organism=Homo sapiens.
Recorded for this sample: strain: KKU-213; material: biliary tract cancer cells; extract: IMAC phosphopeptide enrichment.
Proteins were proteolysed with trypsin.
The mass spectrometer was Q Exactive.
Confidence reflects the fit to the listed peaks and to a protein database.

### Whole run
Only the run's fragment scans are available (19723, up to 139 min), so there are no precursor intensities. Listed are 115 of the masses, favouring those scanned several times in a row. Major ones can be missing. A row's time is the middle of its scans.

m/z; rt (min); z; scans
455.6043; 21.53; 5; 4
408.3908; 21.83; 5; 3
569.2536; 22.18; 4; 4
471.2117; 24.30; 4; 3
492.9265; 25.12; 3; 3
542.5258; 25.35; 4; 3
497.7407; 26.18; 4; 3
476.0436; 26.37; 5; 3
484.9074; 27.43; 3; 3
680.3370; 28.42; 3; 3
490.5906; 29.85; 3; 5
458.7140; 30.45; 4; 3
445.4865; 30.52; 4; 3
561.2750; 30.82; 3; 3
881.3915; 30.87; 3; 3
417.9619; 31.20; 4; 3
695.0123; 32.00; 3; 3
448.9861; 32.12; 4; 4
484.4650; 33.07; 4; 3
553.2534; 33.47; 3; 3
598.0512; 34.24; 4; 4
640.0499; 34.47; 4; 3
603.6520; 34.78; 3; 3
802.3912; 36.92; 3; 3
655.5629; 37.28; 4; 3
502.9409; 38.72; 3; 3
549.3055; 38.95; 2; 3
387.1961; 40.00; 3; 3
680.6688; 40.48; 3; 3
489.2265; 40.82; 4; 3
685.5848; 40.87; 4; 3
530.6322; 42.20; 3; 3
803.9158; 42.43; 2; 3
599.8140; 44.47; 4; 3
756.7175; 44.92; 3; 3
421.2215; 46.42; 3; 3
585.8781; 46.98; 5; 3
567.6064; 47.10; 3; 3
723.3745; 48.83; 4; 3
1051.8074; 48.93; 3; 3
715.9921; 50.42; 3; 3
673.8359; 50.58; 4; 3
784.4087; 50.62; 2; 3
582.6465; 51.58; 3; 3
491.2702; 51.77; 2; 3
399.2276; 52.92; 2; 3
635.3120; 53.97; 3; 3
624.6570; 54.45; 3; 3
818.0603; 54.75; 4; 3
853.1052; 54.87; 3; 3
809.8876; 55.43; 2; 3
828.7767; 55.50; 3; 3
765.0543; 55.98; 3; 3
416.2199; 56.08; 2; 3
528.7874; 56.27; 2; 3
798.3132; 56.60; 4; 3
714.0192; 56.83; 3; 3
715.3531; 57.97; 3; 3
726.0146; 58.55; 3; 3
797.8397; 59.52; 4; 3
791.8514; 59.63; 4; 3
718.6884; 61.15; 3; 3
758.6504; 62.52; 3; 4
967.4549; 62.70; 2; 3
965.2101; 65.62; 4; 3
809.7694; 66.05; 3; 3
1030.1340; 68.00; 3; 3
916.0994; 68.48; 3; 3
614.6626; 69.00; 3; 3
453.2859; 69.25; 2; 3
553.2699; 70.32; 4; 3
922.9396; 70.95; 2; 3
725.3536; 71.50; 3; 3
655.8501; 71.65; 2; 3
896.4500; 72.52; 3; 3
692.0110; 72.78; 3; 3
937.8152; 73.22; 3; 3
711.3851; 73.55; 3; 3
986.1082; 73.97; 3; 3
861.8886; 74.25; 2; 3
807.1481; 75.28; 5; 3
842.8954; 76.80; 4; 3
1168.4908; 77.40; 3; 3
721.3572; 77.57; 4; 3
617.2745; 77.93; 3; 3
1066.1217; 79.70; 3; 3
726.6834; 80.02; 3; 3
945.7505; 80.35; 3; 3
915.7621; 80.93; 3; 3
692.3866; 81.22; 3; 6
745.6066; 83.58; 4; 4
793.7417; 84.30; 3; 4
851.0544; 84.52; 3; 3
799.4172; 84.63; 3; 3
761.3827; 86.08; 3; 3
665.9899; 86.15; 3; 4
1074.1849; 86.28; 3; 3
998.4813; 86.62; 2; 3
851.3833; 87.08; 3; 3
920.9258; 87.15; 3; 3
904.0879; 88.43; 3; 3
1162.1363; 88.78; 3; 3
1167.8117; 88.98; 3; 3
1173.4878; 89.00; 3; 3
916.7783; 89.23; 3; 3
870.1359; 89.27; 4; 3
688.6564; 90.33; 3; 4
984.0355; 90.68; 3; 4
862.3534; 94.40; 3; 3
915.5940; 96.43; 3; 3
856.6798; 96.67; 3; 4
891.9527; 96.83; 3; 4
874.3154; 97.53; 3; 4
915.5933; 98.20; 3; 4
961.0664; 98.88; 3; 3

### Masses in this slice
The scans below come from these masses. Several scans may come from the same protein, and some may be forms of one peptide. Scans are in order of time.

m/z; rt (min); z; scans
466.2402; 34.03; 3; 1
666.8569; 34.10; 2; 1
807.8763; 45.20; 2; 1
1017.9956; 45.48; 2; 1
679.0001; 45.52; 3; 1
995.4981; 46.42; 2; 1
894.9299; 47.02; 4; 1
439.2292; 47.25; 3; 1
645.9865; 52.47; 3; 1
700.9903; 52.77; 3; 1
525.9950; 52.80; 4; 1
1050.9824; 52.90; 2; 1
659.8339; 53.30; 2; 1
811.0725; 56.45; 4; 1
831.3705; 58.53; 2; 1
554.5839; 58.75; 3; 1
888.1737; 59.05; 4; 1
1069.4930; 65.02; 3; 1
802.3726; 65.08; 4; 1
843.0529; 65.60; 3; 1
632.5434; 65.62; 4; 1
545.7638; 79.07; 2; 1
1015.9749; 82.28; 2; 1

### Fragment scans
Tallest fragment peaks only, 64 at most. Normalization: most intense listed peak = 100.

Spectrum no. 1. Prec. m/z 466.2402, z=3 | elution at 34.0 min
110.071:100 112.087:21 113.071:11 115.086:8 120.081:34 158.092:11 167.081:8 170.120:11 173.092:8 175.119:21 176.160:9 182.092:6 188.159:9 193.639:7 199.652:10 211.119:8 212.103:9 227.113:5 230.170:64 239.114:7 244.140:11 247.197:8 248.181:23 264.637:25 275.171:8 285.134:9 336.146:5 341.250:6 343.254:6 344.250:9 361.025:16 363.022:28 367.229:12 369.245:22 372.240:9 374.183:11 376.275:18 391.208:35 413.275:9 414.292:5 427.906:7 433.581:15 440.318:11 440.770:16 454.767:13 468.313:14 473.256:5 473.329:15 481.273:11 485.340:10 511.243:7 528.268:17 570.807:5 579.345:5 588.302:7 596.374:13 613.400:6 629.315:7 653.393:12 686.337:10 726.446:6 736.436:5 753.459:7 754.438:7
Matched peaks: Imm-H = 110.071, Imm-R-NH3 = 112.087, Imm-F = 120.081, y1-NH3 = 158.092, y1 = 175.119, b1 2+ = 193.639, int(TH-CO) = 211.119, whole tag = 230.170, int(TH) = 239.114, y2-H3PO4 = 244.140, y4-H3PO4 2+ = 264.637, int(HF) = 285.134, y3-H3PO4 = 391.208, precursor-H3PO4 3+ = 433.581, b6 2+ = 454.767, b2-NH3 = 468.313, b2 = 485.340, y4-H3PO4 = 528.268, b3-NH3 = 596.374, b3 = 613.400, y5-H3PO4 = 629.315, b4-NH3 = 653.393, y6-H3PO4 = 686.337, b5-H2O = 753.459, b5-NH3 = 754.438
Leading candidate: (+229.16)-RVQGTHFS(+79.97)R
P(correct): 0.99
Protein: Nuclear protein MDM1 (MDM1, Q8TC05)

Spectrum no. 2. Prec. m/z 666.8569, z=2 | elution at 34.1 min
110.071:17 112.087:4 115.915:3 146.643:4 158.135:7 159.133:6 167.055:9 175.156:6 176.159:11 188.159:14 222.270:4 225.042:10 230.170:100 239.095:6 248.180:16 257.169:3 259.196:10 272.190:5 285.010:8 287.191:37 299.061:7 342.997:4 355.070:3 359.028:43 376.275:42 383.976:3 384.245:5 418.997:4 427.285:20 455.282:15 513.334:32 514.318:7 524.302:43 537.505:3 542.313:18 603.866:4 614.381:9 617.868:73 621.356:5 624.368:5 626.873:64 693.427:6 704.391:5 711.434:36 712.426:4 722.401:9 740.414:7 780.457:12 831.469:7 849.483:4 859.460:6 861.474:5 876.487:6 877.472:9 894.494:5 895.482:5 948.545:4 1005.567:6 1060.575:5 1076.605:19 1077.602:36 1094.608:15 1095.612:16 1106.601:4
Matched peaks: Imm-H = 110.071, whole tag = 230.170, a1 = 259.196, b1 = 287.191, y1 = 376.275, b2 = 384.245, a3 = 427.285, b3 = 455.282, y2 = 513.334, b4-H3PO4 = 524.302, y3 = 614.381, precursor-H3PO4 2+ = 617.868, b5-H3PO4 = 621.356, y4-H2O = 693.427, y4 = 711.434, b6-H3PO4 = 722.401, y5-H3PO4 = 780.457, b7-H3PO4 = 859.460, y7-H3PO4 = 948.545
Leading candidate: (+229.16)-GPAS(+79.97)PTHK(+229.16)
P(correct): 0.99
Protein: Epidermal growth factor receptor kinase substrate 8-like protein 2 (EPS8L2, Q9H6S3)

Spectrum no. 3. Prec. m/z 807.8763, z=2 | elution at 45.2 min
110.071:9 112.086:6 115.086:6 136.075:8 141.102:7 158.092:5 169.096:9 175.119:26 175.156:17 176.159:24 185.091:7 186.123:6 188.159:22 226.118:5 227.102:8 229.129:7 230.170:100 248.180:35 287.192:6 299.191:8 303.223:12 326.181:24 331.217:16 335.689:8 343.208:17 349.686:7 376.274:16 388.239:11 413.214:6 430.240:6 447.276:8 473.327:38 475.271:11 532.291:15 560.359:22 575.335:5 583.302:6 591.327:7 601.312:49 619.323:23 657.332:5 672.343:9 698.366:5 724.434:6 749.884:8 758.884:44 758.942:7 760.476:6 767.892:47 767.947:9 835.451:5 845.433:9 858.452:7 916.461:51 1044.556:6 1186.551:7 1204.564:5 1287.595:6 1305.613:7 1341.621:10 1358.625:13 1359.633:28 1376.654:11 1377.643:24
Matched peaks: Imm-R-NH3 = 112.086, y1-NH3 = 158.092, y1 = 175.119, y2-NH3 = 229.129, whole tag = 230.170, a1 = 303.223, y3-NH3 = 326.181, b1 = 331.217, y3 = 343.208, b2 = 388.239, y4-NH3 = 413.214, y4 = 430.240, a3 = 447.276, b3 = 475.271, b4 = 532.291, y7 = 672.343, b6-H3PO4 = 698.366, precursor-H3PO4 2+ = 758.884, b7-H3PO4 = 845.433, y9 = 916.461, y13-H3PO4 = 1186.551
Leading candidate: (+229.16)-TGSGS(+79.97)PFAGNSPAR
P(correct): 0.98
Protein: Zinc finger CCCH domain-containing protein 4 (ZC3H4, Q9UPT8)

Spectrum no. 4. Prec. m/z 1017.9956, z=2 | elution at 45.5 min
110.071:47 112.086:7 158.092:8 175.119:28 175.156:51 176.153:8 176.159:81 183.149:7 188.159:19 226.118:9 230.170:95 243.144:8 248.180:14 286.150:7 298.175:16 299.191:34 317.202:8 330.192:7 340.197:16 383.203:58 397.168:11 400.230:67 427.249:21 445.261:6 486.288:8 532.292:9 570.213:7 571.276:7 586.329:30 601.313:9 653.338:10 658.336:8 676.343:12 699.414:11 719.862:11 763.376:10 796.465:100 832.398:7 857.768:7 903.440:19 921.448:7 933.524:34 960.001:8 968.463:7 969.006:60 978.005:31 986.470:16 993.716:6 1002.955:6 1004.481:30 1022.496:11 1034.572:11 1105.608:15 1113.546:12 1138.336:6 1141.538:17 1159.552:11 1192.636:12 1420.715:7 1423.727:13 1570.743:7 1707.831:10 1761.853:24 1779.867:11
Matched peaks: Imm-H = 110.071, Imm-R-NH3 = 112.086, y1-NH3 = 158.092, y1 = 175.119, int(PGA) = 226.118, whole tag = 230.170, y3-NH3 = 286.150, int(PIS) = 298.175, b1 = 317.202, y4-NH3 = 383.203, y4 = 400.230, b2-H2O = 427.249, b2 = 445.261, b3 = 532.292, b10-H3PO4 2+ = 571.276, y6 = 586.329, b4-H2O = 601.313, b5-H2O = 658.336, b5 = 676.343, y7 = 699.414, b13-H3PO4 2+ = 719.862, b6 = 763.376, y8 = 796.465, b7-H3PO4 = 832.398, b8-H3PO4 = 903.440, y9 = 933.524, precursor-H3PO4 2+ = 969.006, b9-H3PO4 = 1004.481, y10 = 1034.572, y11 = 1105.608, b10-H3PO4 = 1141.538
Leading candidate: (+229.16)-SQSSGSS(+79.97)ATHPISVPGAR
P(correct): 0.45
Lower-ranked matches: (+229.16)-SQSSGS(+79.97)SATHPISVPGAR (0.25); (+229.16)-SQS(+79.97)SGSSATHPISVPGAR (0.10); (+229.16)-SQSS(+79.97)GSSATHPISVPGAR (0.10)
Protein: Insulin receptor substrate 2 (IRS2, Q9Y4H2)

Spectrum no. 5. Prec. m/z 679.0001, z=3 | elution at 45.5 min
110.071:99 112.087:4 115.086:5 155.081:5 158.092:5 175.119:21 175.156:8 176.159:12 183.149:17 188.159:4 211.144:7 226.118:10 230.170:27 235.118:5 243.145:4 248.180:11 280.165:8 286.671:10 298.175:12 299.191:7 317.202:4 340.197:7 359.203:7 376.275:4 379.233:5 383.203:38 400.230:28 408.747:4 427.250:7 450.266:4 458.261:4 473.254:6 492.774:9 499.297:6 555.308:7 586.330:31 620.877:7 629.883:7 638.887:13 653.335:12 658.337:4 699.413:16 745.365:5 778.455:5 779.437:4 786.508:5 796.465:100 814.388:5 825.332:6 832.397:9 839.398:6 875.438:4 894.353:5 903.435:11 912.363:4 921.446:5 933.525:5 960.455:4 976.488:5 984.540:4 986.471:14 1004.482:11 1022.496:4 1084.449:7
Matched peaks: Imm-H = 110.071, Imm-R-NH3 = 112.087, int(PG) = 155.081, y1-NH3 = 158.092, y1 = 175.119, int(PI-CO) = 183.149, int(PI) = 211.144, int(PGA) = 226.118, whole tag = 230.170, int(HP) = 235.118, int(PIS-H2O) = 280.165, int(PIS) = 298.175, b1 = 317.202, y4-NH3 = 383.203, y4 = 400.230, b2-H2O = 427.250, y9-H2O 2+ = 458.261, y5 = 499.297, y6 = 586.330, b5-H3PO4 = 658.337, y7 = 699.413, b6-H3PO4 = 745.365, y8-H2O = 778.455, y8-NH3 = 779.437, y8 = 796.465, b6-H2O = 825.332, b7-H3PO4 = 832.397, b8-H3PO4 = 903.435, b7-H2O = 912.363, y9 = 933.525, b9-H3PO4 = 1004.482, b9-H2O = 1084.449
Leading candidate: (+229.16)-SQS(+79.97)SGSSATHPISVPGAR
P(correct): 0.55
Lower-ranked matches: (+229.16)-SQSS(+79.97)GSSATHPISVPGAR (0.30); (+229.16)-S(+79.97)QSSGSSATHPISVPGAR (0.10)
Protein: Insulin receptor substrate 2 (IRS2, Q9Y4H2)

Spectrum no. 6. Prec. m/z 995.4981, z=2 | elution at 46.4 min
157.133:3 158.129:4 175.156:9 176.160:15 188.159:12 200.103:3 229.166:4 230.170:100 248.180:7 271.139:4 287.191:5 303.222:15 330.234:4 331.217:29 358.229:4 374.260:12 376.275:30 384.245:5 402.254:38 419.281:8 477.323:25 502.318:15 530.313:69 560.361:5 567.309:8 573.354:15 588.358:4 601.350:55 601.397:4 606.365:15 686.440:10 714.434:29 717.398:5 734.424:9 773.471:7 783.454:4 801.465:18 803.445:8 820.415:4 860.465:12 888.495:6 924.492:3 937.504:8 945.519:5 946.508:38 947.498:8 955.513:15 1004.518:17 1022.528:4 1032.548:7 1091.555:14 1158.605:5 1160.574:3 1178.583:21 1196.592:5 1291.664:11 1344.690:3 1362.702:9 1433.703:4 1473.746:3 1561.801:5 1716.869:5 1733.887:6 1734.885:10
Matched peaks: int(AQ) = 200.103, whole tag = 230.170, int(AQA) = 271.139, a1 = 303.222, b1 = 331.217, a2 = 374.260, y1 = 376.275, b2-H2O = 384.245, b2 = 402.254, y2 = 477.323, a3 = 502.318, b3 = 530.313, a4 = 573.354, y3-H2O = 588.358, b4 = 601.350, y3 = 606.365, a5 = 686.440, b5 = 714.434, y4-NH3 = 717.398, y4 = 734.424, a6 = 773.471, b6-H2O = 783.454, b6 = 801.465, y5-H3PO4 = 803.445, y6-H3PO4 = 860.465, b7 = 888.495, b8 = 945.519, precursor-H3PO4 2+ = 946.508, y7-H3PO4 = 947.498, y8-H3PO4 = 1004.518, b9 = 1032.548, y9-H3PO4 = 1091.555, y10-H3PO4 = 1178.583, y11-H3PO4 = 1291.664, y12-H3PO4 = 1362.702, y14-H3PO4 = 1561.801
Leading candidate: (+229.16)-TAQALSSGSGS(+79.97)QETK(+229.16)
P(correct): 0.99
Protein: Serine/threonine-protein kinase OSR1 (OXSR1, O95747)

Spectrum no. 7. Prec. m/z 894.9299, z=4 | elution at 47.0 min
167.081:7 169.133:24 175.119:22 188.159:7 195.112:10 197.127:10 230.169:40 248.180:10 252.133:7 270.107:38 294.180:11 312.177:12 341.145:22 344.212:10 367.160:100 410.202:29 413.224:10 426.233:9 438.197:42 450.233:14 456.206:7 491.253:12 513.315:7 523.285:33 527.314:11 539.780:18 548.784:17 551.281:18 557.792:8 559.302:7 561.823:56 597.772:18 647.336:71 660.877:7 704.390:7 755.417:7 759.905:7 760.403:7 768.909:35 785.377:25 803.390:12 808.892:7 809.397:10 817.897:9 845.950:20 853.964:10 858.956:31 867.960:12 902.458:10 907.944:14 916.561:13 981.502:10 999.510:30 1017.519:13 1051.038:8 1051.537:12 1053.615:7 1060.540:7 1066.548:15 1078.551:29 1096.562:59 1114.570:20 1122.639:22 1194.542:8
Matched peaks: int(PV-CO) = 169.133, y1 = 175.119, int(PP) = 195.112, int(PV) = 197.127, whole tag = 230.169, int(PPG) = 252.133, int(PGD) = 270.107, int(PPV) = 294.180, y2 = 312.177, int(PGDA) = 341.145, b1 = 344.212, int(PPGD) = 367.160, y3 = 413.224, int(PPGDA) = 438.197, int(PTPPG) = 450.233, b5 2+ = 527.314, y10-H3PO4 2+ = 548.784, int(PPGDAL) = 551.281, b3 = 559.302, b6-H3PO4 2+ = 561.823, y10 2+ = 597.772, y5 = 647.336, b8-H3PO4 2+ = 660.877, b9-H3PO4 2+ = 704.390, b10-H3PO4 2+ = 768.909, y7-H3PO4 = 803.390, b10-H2O 2+ = 808.892, b10-H2O 2+ iso1 = 809.397, b10 2+ = 817.897, b12-H3PO4 2+ = 867.960, y8-H3PO4 = 902.458, b12-H2O 2+ = 907.944, b4 = 916.561, y9-H3PO4 = 999.510, b16-H3PO4 2+ = 1051.038, b16-H3PO4 2+ iso1 = 1051.537, b5 = 1053.615, y10-H3PO4 = 1096.562, b6-H3PO4 = 1122.639, y10 = 1194.542
Leading candidate: (+229.16)-NSQK(+229.16)HS(+79.97)PTSEPTPPGDALPPVSS(+79.97)PHTHR
P(correct): 0.90
Lower-ranked matches: (+229.16)-NSQK(+229.16)HS(+79.97)PTSEPTPPGDALPPVS(+79.97)SPHTHR (0.10)
Protein: Epidermal growth factor receptor kinase substrate 8-like protein 2 (EPS8L2, Q9H6S3)

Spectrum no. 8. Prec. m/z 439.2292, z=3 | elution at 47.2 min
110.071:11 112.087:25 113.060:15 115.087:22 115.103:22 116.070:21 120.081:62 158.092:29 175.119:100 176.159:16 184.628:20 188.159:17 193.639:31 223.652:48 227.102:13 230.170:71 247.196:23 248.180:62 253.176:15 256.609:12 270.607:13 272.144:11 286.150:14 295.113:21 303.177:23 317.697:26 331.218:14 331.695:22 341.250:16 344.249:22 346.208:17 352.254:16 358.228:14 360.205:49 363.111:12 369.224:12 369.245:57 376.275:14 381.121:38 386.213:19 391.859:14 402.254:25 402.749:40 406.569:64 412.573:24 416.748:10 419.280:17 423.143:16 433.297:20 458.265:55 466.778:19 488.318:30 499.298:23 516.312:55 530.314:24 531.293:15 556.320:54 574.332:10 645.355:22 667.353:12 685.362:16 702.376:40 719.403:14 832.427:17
Matched peaks: Imm-R-NH3 = 112.087, Imm-F = 120.081, y1-NH3 = 158.092, y1 = 175.119, b1 2+ = 193.639, whole tag = 230.170, y2-NH3 = 286.150, y2 = 303.177, b3 2+ = 331.695, b4 2+ = 360.205, y3-H3PO4 = 386.213, precursor-H3PO4 3+ = 406.569, b5 2+ = 416.748, b6-H3PO4 2+ = 458.265, y4-H3PO4 = 499.298, b2-NH3 = 516.312, y5-H3PO4 = 556.320, b3-NH3 = 645.355, y6-H3PO4 = 685.362, b4-NH3 = 702.376, b4 = 719.403, y7-H3PO4 = 832.427
Leading candidate: (+229.16)-RFEGLT(+79.97)QR
P(correct): 0.99
Protein: Serine/threonine-protein kinase 38-like (STK38L, Q9Y2H1)

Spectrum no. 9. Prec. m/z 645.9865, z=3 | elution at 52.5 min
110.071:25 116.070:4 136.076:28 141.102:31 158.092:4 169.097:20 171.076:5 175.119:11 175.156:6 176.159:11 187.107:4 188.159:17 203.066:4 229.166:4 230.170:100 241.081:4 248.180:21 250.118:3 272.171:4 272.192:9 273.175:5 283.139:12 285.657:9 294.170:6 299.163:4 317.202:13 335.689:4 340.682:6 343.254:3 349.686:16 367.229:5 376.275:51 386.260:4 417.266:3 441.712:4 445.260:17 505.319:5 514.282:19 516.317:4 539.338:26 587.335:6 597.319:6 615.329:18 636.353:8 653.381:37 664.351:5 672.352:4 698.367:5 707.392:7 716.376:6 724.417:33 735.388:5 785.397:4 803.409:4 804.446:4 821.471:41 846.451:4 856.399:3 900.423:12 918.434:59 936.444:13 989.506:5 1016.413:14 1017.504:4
Matched peaks: Imm-Y = 136.076, int(PA-CO) = 141.102, int(PA) = 169.097, int(SD) = 203.066, whole tag = 230.170, int(PAN) = 283.139, b1 = 317.202, y1 = 376.275, a2 = 417.266, b2 = 445.260, b3-H3PO4 = 514.282, y2 = 539.338, b4-H3PO4 = 615.329, y3-NH3 = 636.353, y3 = 653.381, y4-NH3 = 707.392, b5-H3PO4 = 716.376, y4 = 724.417, b6-H3PO4 = 803.409, y5-NH3 = 804.446, y5 = 821.471, b7-H3PO4 = 918.434, b7 = 1016.413, b8-H3PO4 = 1017.504
Leading candidate: (+229.16)-SQS(+79.97)TTSDVPANYK(+229.16)
P(correct): 0.65
Lower-ranked matches: (+229.16)-SQST(+79.97)TSDVPANYK(+229.16) (0.15); (+229.16)-SQSTT(+79.97)SDVPANYK(+229.16) (0.10); (+229.16)-SQSTTS(+79.97)DVPANYK(+229.16) (0.05)
Protein: TBC1 domain family member 22B (TBC1D22B, Q9NU19)

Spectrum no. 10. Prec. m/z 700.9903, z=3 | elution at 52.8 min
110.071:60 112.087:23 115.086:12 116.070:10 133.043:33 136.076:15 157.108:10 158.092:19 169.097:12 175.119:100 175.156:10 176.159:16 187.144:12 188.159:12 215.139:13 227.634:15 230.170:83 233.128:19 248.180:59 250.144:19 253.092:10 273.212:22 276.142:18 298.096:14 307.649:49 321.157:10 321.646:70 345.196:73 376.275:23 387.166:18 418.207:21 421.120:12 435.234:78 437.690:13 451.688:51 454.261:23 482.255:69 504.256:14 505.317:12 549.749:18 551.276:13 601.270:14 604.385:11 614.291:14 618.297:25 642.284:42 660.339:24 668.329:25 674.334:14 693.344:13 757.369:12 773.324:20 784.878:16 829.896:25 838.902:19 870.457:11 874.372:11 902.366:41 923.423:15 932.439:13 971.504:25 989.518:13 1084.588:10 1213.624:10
Matched peaks: Imm-H = 110.071, Imm-R-NH3 = 112.087, Imm-C(cam) = 133.043, Imm-Y = 136.076, y1-H2O = 157.108, y1-NH3 = 158.092, y1 = 175.119, int(IT-CO) = 187.144, int(IT) = 215.139, whole tag = 230.170, int(HC(+57.02)) = 298.096, y2-NH3 = 321.157, b3 2+ = 321.646, b1 = 345.196, b4 2+ = 387.166, y3-NH3 = 418.207, int(C(+57.02)ME) = 421.120, y3 = 435.234, b5 2+ = 451.688, a2 = 454.261, b2 = 482.255, y4-H3PO4 = 504.256, b7-H2O 2+ = 549.749, a3 = 614.291, y5-H3PO4 = 618.297, b3 = 642.284, precursor-H3PO4 3+ = 668.329, b9 2+ = 693.344, b4 = 773.324, b11-H3PO4 2+ = 784.878, y13-H3PO4 2+ = 829.896, a5 = 874.372, b5 = 902.366
Leading candidate: (+229.16)-DHC(+57.02)MEITIRNS(+79.97)PYR
P(correct): 0.99
Protein: Cyclin-dependent kinase 11A (CDK11A, Q9UQ88)

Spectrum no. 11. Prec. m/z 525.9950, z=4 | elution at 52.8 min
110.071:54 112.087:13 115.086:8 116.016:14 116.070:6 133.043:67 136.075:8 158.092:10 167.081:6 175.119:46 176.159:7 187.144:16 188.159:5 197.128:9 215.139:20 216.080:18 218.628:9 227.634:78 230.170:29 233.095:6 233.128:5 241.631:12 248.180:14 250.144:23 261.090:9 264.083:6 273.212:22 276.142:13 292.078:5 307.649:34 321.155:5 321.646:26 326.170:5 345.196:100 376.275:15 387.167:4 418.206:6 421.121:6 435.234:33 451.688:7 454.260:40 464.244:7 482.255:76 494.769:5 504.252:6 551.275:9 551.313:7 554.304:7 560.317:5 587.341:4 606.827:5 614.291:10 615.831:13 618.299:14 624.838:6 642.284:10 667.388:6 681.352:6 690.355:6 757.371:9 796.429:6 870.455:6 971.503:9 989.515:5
Same neutral mass as scan 10, at another charge and at about the same time. Shared peaks include that scan's b1, b2, b3, b3 2+, b4 2+, b5 2+, y1 and y3.
Matched peaks: Imm-H = 110.071, Imm-R-NH3 = 112.087, Imm-C(cam) = 133.043, Imm-Y = 136.075, y1-NH3 = 158.092, y1 = 175.119, int(IT-CO) = 187.144, int(IT-H2O) = 197.128, int(IT) = 215.139, whole tag = 230.170, int(ME-CO) = 233.095, b2 2+ = 241.631, int(ME) = 261.090, int(C(+57.02)M-CO) = 264.083, int(C(+57.02)M) = 292.078, y2-NH3 = 321.155, b3 2+ = 321.646, b1 = 345.196, b4 2+ = 387.167, y3-NH3 = 418.206, int(C(+57.02)ME) = 421.121, y3 = 435.234, b5 2+ = 451.688, a2 = 454.260, b2-H2O = 464.244, b2 = 482.255, y8-H3PO4 2+ = 494.769, y4-H3PO4 = 504.252, y9-H3PO4 2+ = 551.313, a3 = 614.291, y10-H3PO4 2+ = 615.831, y5-H3PO4 = 618.299, b3 = 642.284, y11-H3PO4 2+ = 681.352
Leading candidate: (+229.16)-DHC(+57.02)MEITIRNS(+79.97)PYR
P(correct): 0.95
Protein: Cyclin-dependent kinase 11A (CDK11A, Q9UQ88)

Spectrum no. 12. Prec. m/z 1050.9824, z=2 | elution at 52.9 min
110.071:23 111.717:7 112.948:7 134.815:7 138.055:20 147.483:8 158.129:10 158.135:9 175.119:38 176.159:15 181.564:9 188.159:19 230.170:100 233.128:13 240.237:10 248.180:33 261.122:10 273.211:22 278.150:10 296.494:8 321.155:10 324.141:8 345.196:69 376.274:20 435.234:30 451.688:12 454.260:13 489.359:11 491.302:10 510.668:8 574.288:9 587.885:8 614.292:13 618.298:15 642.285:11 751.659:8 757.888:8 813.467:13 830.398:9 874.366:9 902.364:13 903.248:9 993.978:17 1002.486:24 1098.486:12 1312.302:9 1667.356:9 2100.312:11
The same neutral mass as scan 11, at another charge and at about the same time. Recurring here: that scan's b1, b3, y1 and y3.
Matched peaks: Imm-H = 110.071, y1 = 175.119, whole tag = 230.170, y2-NH3 = 321.155, b1 = 345.196, y3 = 435.234, a2 = 454.260, a3 = 614.292, y5-H3PO4 = 618.298, b3 = 642.285, a5 = 874.366, b5 = 902.364, b7-H2O = 1098.486
Leading candidate: (+229.16)-DHC(+57.02)MEITIRNS(+79.97)PYR
P(correct): 0.85
Protein: Cyclin-dependent kinase 11A (CDK11A, Q9UQ88)

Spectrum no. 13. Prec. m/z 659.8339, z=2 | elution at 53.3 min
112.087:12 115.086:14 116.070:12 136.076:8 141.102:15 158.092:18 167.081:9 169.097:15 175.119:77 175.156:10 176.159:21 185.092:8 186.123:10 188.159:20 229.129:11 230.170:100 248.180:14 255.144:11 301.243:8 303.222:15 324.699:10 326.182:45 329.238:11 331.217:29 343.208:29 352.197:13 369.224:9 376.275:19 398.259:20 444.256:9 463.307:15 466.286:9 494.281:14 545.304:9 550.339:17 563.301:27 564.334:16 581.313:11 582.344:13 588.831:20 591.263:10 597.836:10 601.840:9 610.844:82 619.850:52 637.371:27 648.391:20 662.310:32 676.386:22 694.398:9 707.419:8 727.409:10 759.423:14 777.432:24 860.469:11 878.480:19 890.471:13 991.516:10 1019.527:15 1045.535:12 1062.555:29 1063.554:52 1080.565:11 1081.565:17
Matched peaks: Imm-R-NH3 = 112.087, Imm-Y = 136.076, y1-NH3 = 158.092, y1 = 175.119, y2-NH3 = 229.129, whole tag = 230.170, a1 = 303.222, y3-NH3 = 326.182, b1 = 331.217, y3 = 343.208, y4 = 444.256, a2 = 466.286, b2 = 494.281, b3-H2O = 563.301, b3 = 581.313, precursor-H3PO4 2+ = 610.844, b4-H2O = 676.386, b4 = 694.398, y7-H3PO4 = 727.409, b5-H3PO4 = 777.432, b6-H3PO4 = 878.480, y8-H3PO4 = 890.471
Leading candidate: (+229.16)-TYSLT(+79.97)TPAR
P(correct): 0.80
Lower-ranked matches: (+229.16)-TYS(+79.97)LTTPAR (0.15)
Protein: Insulin receptor substrate 2 (IRS2, Q9Y4H2)

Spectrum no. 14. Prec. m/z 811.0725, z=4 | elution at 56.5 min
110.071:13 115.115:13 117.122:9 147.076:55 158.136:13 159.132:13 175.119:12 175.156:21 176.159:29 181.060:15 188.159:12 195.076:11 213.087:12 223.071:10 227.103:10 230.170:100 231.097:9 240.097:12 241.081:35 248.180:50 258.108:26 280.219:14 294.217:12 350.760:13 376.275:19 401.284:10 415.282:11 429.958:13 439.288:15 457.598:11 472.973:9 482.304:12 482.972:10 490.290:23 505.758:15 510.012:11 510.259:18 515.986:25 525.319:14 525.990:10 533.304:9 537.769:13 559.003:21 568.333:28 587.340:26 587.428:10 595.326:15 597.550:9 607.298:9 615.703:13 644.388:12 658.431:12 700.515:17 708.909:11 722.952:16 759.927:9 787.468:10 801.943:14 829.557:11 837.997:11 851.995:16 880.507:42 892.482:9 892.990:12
Matched peaks: none
Leading candidate: unassigned

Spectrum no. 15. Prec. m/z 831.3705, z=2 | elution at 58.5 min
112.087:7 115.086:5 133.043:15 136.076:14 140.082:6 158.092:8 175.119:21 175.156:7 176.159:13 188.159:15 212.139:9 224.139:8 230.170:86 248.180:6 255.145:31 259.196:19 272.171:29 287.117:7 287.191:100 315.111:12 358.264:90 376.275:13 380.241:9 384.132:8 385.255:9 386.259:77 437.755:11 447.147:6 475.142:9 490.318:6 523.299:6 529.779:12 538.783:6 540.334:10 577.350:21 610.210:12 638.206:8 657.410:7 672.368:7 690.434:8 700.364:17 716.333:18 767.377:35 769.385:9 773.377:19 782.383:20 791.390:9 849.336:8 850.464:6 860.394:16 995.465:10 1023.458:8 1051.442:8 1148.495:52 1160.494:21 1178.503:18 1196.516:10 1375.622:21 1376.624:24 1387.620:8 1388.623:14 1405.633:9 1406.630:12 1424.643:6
Matched peaks: Imm-R-NH3 = 112.087, Imm-C(cam) = 133.043, Imm-Y = 136.076, y1-NH3 = 158.092, y1 = 175.119, whole tag = 230.170, y2-NH3 = 255.145, a1 = 259.196, y2 = 272.171, b1 = 287.191, int(PGC(+57.02)) = 315.111, a2 = 358.264, y3 = 385.255, b2 = 386.259, int(PGC(+57.02)C(+57.02)) = 475.142, b4 = 540.334, int(PGC(+57.02)C(+57.02)Y) = 638.206, a5 = 672.368, b5 = 700.364, precursor-H3PO4 2+ = 782.383, b6 = 860.394, a7 = 995.465, b7 = 1023.458, y10-H3PO4 = 1178.503
Leading candidate: (+229.16)-GVPGC(+57.02)C(+57.02)YSS(+79.97)LPR
P(correct): 0.60
Lower-ranked matches: (+229.16)-GVPGC(+57.02)C(+57.02)YS(+79.97)SLPR (0.40)
Protein: Insulin receptor substrate 2 (IRS2, Q9Y4H2)

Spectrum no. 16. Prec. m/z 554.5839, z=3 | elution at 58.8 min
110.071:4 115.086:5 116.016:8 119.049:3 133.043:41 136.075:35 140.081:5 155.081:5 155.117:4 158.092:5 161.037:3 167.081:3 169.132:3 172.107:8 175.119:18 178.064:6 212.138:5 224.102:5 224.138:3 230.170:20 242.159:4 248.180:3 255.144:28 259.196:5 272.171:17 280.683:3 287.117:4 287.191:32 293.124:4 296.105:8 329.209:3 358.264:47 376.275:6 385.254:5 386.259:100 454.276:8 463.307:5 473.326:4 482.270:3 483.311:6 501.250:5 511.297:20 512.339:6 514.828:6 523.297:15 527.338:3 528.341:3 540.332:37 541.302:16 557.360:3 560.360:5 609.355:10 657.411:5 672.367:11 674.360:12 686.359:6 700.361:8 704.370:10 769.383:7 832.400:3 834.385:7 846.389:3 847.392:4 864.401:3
Matched peaks: Imm-C(cam) = 133.043, Imm-Y = 136.075, int(PG) = 155.081, y1-NH3 = 158.092, y1 = 175.119, whole tag = 230.170, y2-NH3 = 255.144, a1 = 259.196, y2 = 272.171, b1 = 287.191, a2 = 358.264, y3 = 385.254, b2 = 386.259, y4-H3PO4 = 454.276, b3 = 483.311, a4 = 512.339, b4 = 540.332, y5-H3PO4 = 541.302, a5 = 672.367, b5 = 700.361, y6-H3PO4 = 704.370, y7-H3PO4 = 864.401
Leading candidate: (+229.16)-GVPGC(+57.02)C(+57.02)YSS(+79.97)LPR
P(correct): 0.85
Lower-ranked matches: (+229.16)-GVPGC(+57.02)C(+57.02)YS(+79.97)SLPR (0.15)
Protein: Insulin receptor substrate 2 (IRS2, Q9Y4H2)

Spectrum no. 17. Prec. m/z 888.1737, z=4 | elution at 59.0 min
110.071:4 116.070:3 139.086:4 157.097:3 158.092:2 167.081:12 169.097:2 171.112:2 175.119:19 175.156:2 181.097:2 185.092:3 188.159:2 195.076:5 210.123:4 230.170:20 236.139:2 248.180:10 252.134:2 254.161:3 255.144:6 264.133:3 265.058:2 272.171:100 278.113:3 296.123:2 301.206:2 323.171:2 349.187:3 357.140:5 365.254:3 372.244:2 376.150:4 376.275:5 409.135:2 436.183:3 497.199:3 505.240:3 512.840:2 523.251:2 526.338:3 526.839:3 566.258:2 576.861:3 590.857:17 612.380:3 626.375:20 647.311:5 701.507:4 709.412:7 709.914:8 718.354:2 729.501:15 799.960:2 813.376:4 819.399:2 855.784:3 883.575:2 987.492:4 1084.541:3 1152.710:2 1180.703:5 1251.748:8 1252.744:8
Matched peaks: int(SP-CO) = 157.097, y1-NH3 = 158.092, int(SP-H2O) = 167.081, int(PA) = 169.097, y1 = 175.119, int(SP) = 185.092, whole tag = 230.170, int(PGP) = 252.134, y2-H2O = 254.161, y2-NH3 = 255.144, int(PS(+79.97)) = 265.058, y2 = 272.171, b1 = 301.206, int(PGPA) = 323.171, int(PSGD) = 357.140, b3 2+ = 365.254, b2 = 372.244, int(PYD) = 376.150, int(PGPAEA) = 523.251, b7 2+ = 526.338, b7 2+ iso1 = 526.839, b8 2+ = 590.857, b9 2+ = 626.375, y5 = 647.311, a3 = 701.507, b11-H3PO4 2+ = 709.412, b11-H3PO4 2+ iso1 = 709.914, y6 = 718.354, b3 = 729.501, y7 = 819.399, b5 = 883.575, y9 = 987.492, y10 = 1084.541, a8 = 1152.710, b8 = 1180.703, b9 = 1251.748, b9 iso1 = 1252.744
Leading candidate: (+229.16)-AAK(+229.16)PGPAEAPS(+79.97)PTASPSGDAS(+79.97)PPATAPYDPR
P(correct): 0.45
Lower-ranked matches: (+229.16)-AAK(+229.16)PGPAEAPS(+79.97)PTAS(+79.97)PSGDASPPATAPYDPR (0.35); (+229.16)-AAK(+229.16)PGPAEAPS(+79.97)PTASPS(+79.97)GDASPPATAPYDPR (0.10)
Protein: Zinc finger CCCH domain-containing protein 4 (ZC3H4, Q9UPT8)

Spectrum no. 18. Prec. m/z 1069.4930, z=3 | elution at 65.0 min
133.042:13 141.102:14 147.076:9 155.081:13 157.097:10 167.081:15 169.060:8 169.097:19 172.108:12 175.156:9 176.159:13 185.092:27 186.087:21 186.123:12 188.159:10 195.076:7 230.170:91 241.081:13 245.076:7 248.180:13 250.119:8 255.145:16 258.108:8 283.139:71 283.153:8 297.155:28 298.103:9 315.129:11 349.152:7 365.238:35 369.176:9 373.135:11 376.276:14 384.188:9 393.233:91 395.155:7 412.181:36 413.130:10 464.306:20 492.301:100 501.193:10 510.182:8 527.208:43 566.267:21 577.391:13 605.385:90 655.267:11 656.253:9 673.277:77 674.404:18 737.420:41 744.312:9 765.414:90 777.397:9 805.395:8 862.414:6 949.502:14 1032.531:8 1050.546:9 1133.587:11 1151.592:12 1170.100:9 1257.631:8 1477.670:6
Matched peaks: Imm-C(cam) = 133.042, int(PA-CO) = 141.102, y2 = 147.076, int(PG) = 155.081, int(PS-CO) = 157.097, int(PS-H2O) = 167.081, int(PA) = 169.097, int(PS) = 185.092, int(GQ) = 186.087, whole tag = 230.170, int(ED) = 245.076, int(QE) = 258.108, int(PGQ) = 283.139, int(PAQ) = 297.155, int(GQE) = 315.129, a1 = 365.238, y4-H2O = 373.135, int(SPAQ) = 384.188, b1 = 393.233, int(QPAD) = 412.181, a2 = 464.306, b2 = 492.301, y5-H2O = 501.193, int(PGQED) = 527.208, a3 = 577.391, b3 = 605.385, y7-H2O = 655.267, y7-NH3 = 656.253, y7 = 673.277, a4 = 737.420, y8 = 744.312, b4 = 765.414, b6 = 949.502, b7-H2O = 1032.531, b7 = 1050.546, b8-H2O = 1133.587, b8 = 1151.592, y16-H3PO4 = 1477.670
Leading candidate: (+229.16)-YVLC(+57.02)PSTTPSPAQPADRGS(+79.97)PAAPGQEDGA
P(correct): 0.60
Lower-ranked matches: (+229.16)-YVLC(+57.02)PSTTPS(+79.97)PAQPADRGSPAAPGQEDGA (0.25)
Protein: Tyrosine-protein kinase receptor UFO (AXL, P30530)

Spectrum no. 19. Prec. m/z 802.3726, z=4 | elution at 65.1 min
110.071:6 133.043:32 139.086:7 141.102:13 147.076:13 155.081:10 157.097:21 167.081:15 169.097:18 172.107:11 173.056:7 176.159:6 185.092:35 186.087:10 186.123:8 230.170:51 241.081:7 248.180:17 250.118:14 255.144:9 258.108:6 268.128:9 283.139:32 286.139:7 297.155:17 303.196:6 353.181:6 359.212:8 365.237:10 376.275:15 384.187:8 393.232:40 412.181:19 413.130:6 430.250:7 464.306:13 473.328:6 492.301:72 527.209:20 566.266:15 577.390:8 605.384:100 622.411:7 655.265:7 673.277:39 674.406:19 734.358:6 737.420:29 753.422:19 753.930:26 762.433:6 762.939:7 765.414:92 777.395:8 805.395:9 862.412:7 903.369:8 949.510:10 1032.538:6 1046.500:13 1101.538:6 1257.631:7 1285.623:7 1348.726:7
Matched peaks: Imm-C(cam) = 133.043, y2 = 147.076, whole tag = 230.170, int(PST-H2O) = 268.128, int(PGQ) = 283.139, int(PST) = 286.139, int(PAQ) = 297.155, int(PSPA) = 353.181, a1 = 365.237, int(SPAQ) = 384.187, b1 = 393.232, int(QPAD) = 412.181, a2 = 464.306, b2 = 492.301, int(PGQED) = 527.209, a3 = 577.390, b3 = 605.384, y7-H2O = 655.265, y7 = 673.277, a4 = 737.420, b4 = 765.414, b7-H2O = 1032.538
Leading candidate: (+229.16)-YVLC(+57.02)PSTT(+79.97)PSPAQPADRGSPAAPGQEDGA
P(correct): 0.40
Lower-ranked matches: (+229.16)-YVLC(+57.02)PSTTPSPAQPADRGS(+79.97)PAAPGQEDGA (0.15); (+229.16)-YVLC(+57.02)PSTTPS(+79.97)PAQPADRGSPAAPGQEDGA (0.15); (+229.16)-YVLC(+57.02)PST(+79.97)TPSPAQPADRGSPAAPGQEDGA (0.15)
Protein: Tyrosine-protein kinase receptor UFO (AXL, P30530)

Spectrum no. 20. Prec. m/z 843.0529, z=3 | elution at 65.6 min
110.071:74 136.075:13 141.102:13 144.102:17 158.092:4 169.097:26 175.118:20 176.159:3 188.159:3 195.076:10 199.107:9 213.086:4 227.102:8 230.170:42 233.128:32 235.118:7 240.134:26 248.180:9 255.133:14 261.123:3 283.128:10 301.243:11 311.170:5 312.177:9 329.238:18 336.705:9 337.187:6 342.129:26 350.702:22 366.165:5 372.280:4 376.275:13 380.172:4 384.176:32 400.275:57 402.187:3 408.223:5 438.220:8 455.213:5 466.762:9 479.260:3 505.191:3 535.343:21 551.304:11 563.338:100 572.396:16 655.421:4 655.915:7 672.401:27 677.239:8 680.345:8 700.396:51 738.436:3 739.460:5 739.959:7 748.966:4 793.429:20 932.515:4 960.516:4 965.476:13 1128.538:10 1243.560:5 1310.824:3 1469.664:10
Matched peaks: Imm-H = 110.071, Imm-Y = 136.075, y1-NH3 = 158.092, y1 = 175.118, int(PE-CO) = 199.107, int(PE) = 227.102, whole tag = 230.170, int(PY-CO) = 233.128, int(HP) = 235.118, int(PY) = 261.123, a1 = 301.243, y2 = 312.177, b1 = 329.238, int(PED) = 342.129, b4 2+ = 350.702, a2 = 372.280, b2 = 400.275, y4-H3PO4 = 438.220, int(YPED) = 505.191, a3 = 535.343, y5-H3PO4 = 551.304, b3 = 563.338, a4 = 672.401, int(PEDYGD) = 677.239, y6-H3PO4 = 680.345, b4 = 700.396, y7-H3PO4 = 793.429, a6 = 932.515, b6 = 960.516, y9-H3PO4 = 965.476, y10-H3PO4 = 1128.538, y11-H3PO4 = 1243.560, y13-H3PO4 = 1469.664
Leading candidate: (+229.16)-VAYHPYPEDYGDIEIGS(+79.97)HR
P(correct): 0.99
Protein: Insulin receptor substrate 2 (IRS2, Q9Y4H2)

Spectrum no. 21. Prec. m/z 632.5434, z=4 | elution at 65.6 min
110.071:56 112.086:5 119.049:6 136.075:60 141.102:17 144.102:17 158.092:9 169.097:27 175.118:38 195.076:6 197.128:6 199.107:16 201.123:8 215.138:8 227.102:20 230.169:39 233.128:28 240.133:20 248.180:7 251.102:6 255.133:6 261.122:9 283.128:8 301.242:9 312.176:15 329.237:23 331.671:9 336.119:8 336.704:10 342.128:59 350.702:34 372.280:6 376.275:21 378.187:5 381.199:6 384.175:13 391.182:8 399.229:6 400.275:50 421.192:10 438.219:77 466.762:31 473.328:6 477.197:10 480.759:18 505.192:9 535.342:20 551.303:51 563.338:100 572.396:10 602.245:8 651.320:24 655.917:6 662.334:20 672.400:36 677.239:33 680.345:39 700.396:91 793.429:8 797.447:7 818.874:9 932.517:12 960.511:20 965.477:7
The same neutral mass as scan 20, in a different charge state and at about the same time. Shared peaks include that scan's b1, b2, b3, b4, b4 2+, b6, y1 and y2.
Matched peaks: Imm-H = 110.071, Imm-R-NH3 = 112.086, Imm-Y = 136.075, y1-NH3 = 158.092, y1 = 175.118, int(PE-CO) = 199.107, int(PE) = 227.102, whole tag = 230.169, int(PY-CO) = 233.128, int(PY) = 261.122, a1 = 301.242, y2 = 312.176, b1 = 329.237, int(DYG) = 336.119, int(PED) = 342.128, b4 2+ = 350.702, a2 = 372.280, y3-H3PO4 = 381.199, b5 2+ = 399.229, b2 = 400.275, y4-H3PO4 = 438.219, b6 2+ = 480.759, int(YPED) = 505.192, a3 = 535.342, y5-H3PO4 = 551.303, b3 = 563.338, int(PYPED) = 602.245, b9 2+ = 651.320, a4 = 672.400, int(PEDYGD) = 677.239, y6-H3PO4 = 680.345, b4 = 700.396, y7-H3PO4 = 793.429, b5 = 797.447, b12 2+ = 818.874, a6 = 932.517, b6 = 960.511, y9-H3PO4 = 965.477
Leading candidate: (+229.16)-VAYHPYPEDYGDIEIGS(+79.97)HR
P(correct): 0.99
Protein: Insulin receptor substrate 2 (IRS2, Q9Y4H2)

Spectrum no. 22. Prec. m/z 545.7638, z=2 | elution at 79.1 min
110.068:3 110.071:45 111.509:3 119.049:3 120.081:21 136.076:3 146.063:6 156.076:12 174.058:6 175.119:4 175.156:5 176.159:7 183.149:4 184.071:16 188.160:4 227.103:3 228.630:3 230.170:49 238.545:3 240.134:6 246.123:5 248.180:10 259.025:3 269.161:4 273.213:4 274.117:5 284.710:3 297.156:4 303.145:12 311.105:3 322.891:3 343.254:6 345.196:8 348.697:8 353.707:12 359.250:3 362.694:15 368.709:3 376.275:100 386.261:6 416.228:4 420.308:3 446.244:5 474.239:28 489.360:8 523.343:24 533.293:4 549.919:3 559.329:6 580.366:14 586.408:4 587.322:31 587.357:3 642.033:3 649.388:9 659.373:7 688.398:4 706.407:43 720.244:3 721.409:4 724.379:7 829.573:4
Matched peaks: Imm-F = 120.081, a1 = 146.063, b1 = 174.058, whole tag = 230.170, y5-H3PO4 2+ = 353.707, y1-NH3 = 359.250, y1 = 376.275, y2 = 523.343, y3 = 580.366, y4-H3PO4 = 649.388, y5-H3PO4 = 706.407
Leading candidate: (+42.01)-MLGS(+79.97)GFK(+229.16)
P(correct): 0.99
Protein: IST1 homolog (IST1, P53990)

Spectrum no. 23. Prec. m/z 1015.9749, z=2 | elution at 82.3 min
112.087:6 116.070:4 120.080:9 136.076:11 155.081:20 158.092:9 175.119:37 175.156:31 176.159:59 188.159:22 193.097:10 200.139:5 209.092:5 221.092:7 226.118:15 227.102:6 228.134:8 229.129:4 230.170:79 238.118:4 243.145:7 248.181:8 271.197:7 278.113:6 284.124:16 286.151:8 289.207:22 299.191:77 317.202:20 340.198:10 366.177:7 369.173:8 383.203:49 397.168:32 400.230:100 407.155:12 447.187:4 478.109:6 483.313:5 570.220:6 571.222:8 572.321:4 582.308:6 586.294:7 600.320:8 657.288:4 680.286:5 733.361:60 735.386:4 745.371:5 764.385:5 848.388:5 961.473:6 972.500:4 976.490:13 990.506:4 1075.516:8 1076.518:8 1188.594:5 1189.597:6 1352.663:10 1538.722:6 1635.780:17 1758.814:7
Matched peaks: Imm-R-NH3 = 112.087, Imm-F = 120.080, Imm-Y = 136.076, y1-NH3 = 158.092, y1 = 175.119, int(PGA) = 226.118, y2-NH3 = 229.129, whole tag = 230.170, int(PGE) = 284.124, y3-NH3 = 286.151, a1 = 369.173, y4-NH3 = 383.203, b1 = 397.168, y4 = 400.230, int(PGEY) = 447.187, b4-H3PO4 = 582.308, y6 = 586.294, b4 = 680.286, y7 = 733.361, b5-H3PO4 = 745.371, y8 = 848.388, y9 = 961.473, b7-H3PO4 = 972.500, y10 = 1075.516, y10 iso1 = 1076.518, y11 = 1188.594, y11 iso1 = 1189.597
Leading candidate: (+229.16)-S(+79.97)PGEYINIDFGEPGAR
P(correct): 0.99
Protein: Insulin receptor substrate 2 (IRS2, Q9Y4H2)

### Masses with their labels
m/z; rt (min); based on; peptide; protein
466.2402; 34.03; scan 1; (+229.16)-RVQGTHFS(+79.97)R; MDM1
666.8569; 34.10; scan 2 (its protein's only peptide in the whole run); (+229.16)-GPAS(+79.97)PTHK(+229.16); EPS8L2 (rests on one peptide)
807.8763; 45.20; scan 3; (+229.16)-TGSGS(+79.97)PFAGNSPAR; ZC3H4
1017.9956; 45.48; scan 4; (+229.16)-SQSSGSS(+79.97)ATHPISVPGAR (site uncertain); IRS2
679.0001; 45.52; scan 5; (+229.16)-SQS(+79.97)SGSSATHPISVPGAR (site uncertain); IRS2
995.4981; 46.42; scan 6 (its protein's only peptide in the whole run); (+229.16)-TAQALSSGSGS(+79.97)QETK(+229.16); OXSR1 (rests on one peptide)
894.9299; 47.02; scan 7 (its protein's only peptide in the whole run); (+229.16)-NSQK(+229.16)HS(+79.97)PTSEPTPPGDALPPVSS(+79.97)PHTHR (site uncertain); EPS8L2 (rests on one peptide)
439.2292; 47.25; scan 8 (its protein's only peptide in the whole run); (+229.16)-RFEGLT(+79.97)QR; STK38L (rests on one peptide)
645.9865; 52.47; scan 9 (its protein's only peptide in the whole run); (+229.16)-SQS(+79.97)TTSDVPANYK(+229.16) (site uncertain); TBC1D22B (rests on one peptide)
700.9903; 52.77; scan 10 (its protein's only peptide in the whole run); (+229.16)-DHC(+57.02)MEITIRNS(+79.97)PYR; CDK11A (rests on one peptide)
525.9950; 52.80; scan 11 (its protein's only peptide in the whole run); (+229.16)-DHC(+57.02)MEITIRNS(+79.97)PYR; CDK11A (rests on one peptide)
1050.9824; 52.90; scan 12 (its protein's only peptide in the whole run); (+229.16)-DHC(+57.02)MEITIRNS(+79.97)PYR; CDK11A (rests on one peptide)
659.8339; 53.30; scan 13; (+229.16)-TYSLT(+79.97)TPAR (site uncertain); IRS2
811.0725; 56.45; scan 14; not assigned; -
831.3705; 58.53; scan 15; (+229.16)-GVPGC(+57.02)C(+57.02)YSS(+79.97)LPR (site uncertain); IRS2
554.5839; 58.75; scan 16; (+229.16)-GVPGC(+57.02)C(+57.02)YSS(+79.97)LPR (site uncertain); IRS2
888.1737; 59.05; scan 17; (+229.16)-AAK(+229.16)PGPAEAPS(+79.97)PTASPSGDAS(+79.97)PPATAPYDPR (site uncertain); ZC3H4
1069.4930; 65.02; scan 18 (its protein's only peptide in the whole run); (+229.16)-YVLC(+57.02)PSTTPSPAQPADRGS(+79.97)PAAPGQEDGA (site uncertain); AXL (rests on one peptide)
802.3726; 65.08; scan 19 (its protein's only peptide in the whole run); (+229.16)-YVLC(+57.02)PSTT(+79.97)PSPAQPADRGSPAAPGQEDGA (site uncertain); AXL (rests on one peptide)
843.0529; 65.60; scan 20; (+229.16)-VAYHPYPEDYGDIEIGS(+79.97)HR; IRS2
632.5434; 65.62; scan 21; (+229.16)-VAYHPYPEDYGDIEIGS(+79.97)HR; IRS2
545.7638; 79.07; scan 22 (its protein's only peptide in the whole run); (+42.01)-MLGS(+79.97)GFK(+229.16); IST1 (rests on one peptide)
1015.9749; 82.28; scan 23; (+229.16)-S(+79.97)PGEYINIDFGEPGAR; IRS2

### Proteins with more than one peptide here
- Scans 2 and 7: 2 peptides of Epidermal growth factor receptor kinase substrate 8-like protein 2 (EPS8L2, Q9H6S3). These scans cover residues 458-485 and 567-574 of its 715 residues.
- Scans 3 and 17: 2 peptides of Zinc finger CCCH domain-containing protein 4 (ZC3H4, Q9UPT8). These scans cover residues 1094-1124 and 1265-1278 of its 1303 residues.
- Scans 4, 5, 13, 15, 16, 20, 21 and 23: 5 peptides of Insulin receptor substrate 2 (IRS2, Q9Y4H2). These scans cover residues 306-323, 575-583, 623-641, 797-808 and 915-930 of its 1338 residues.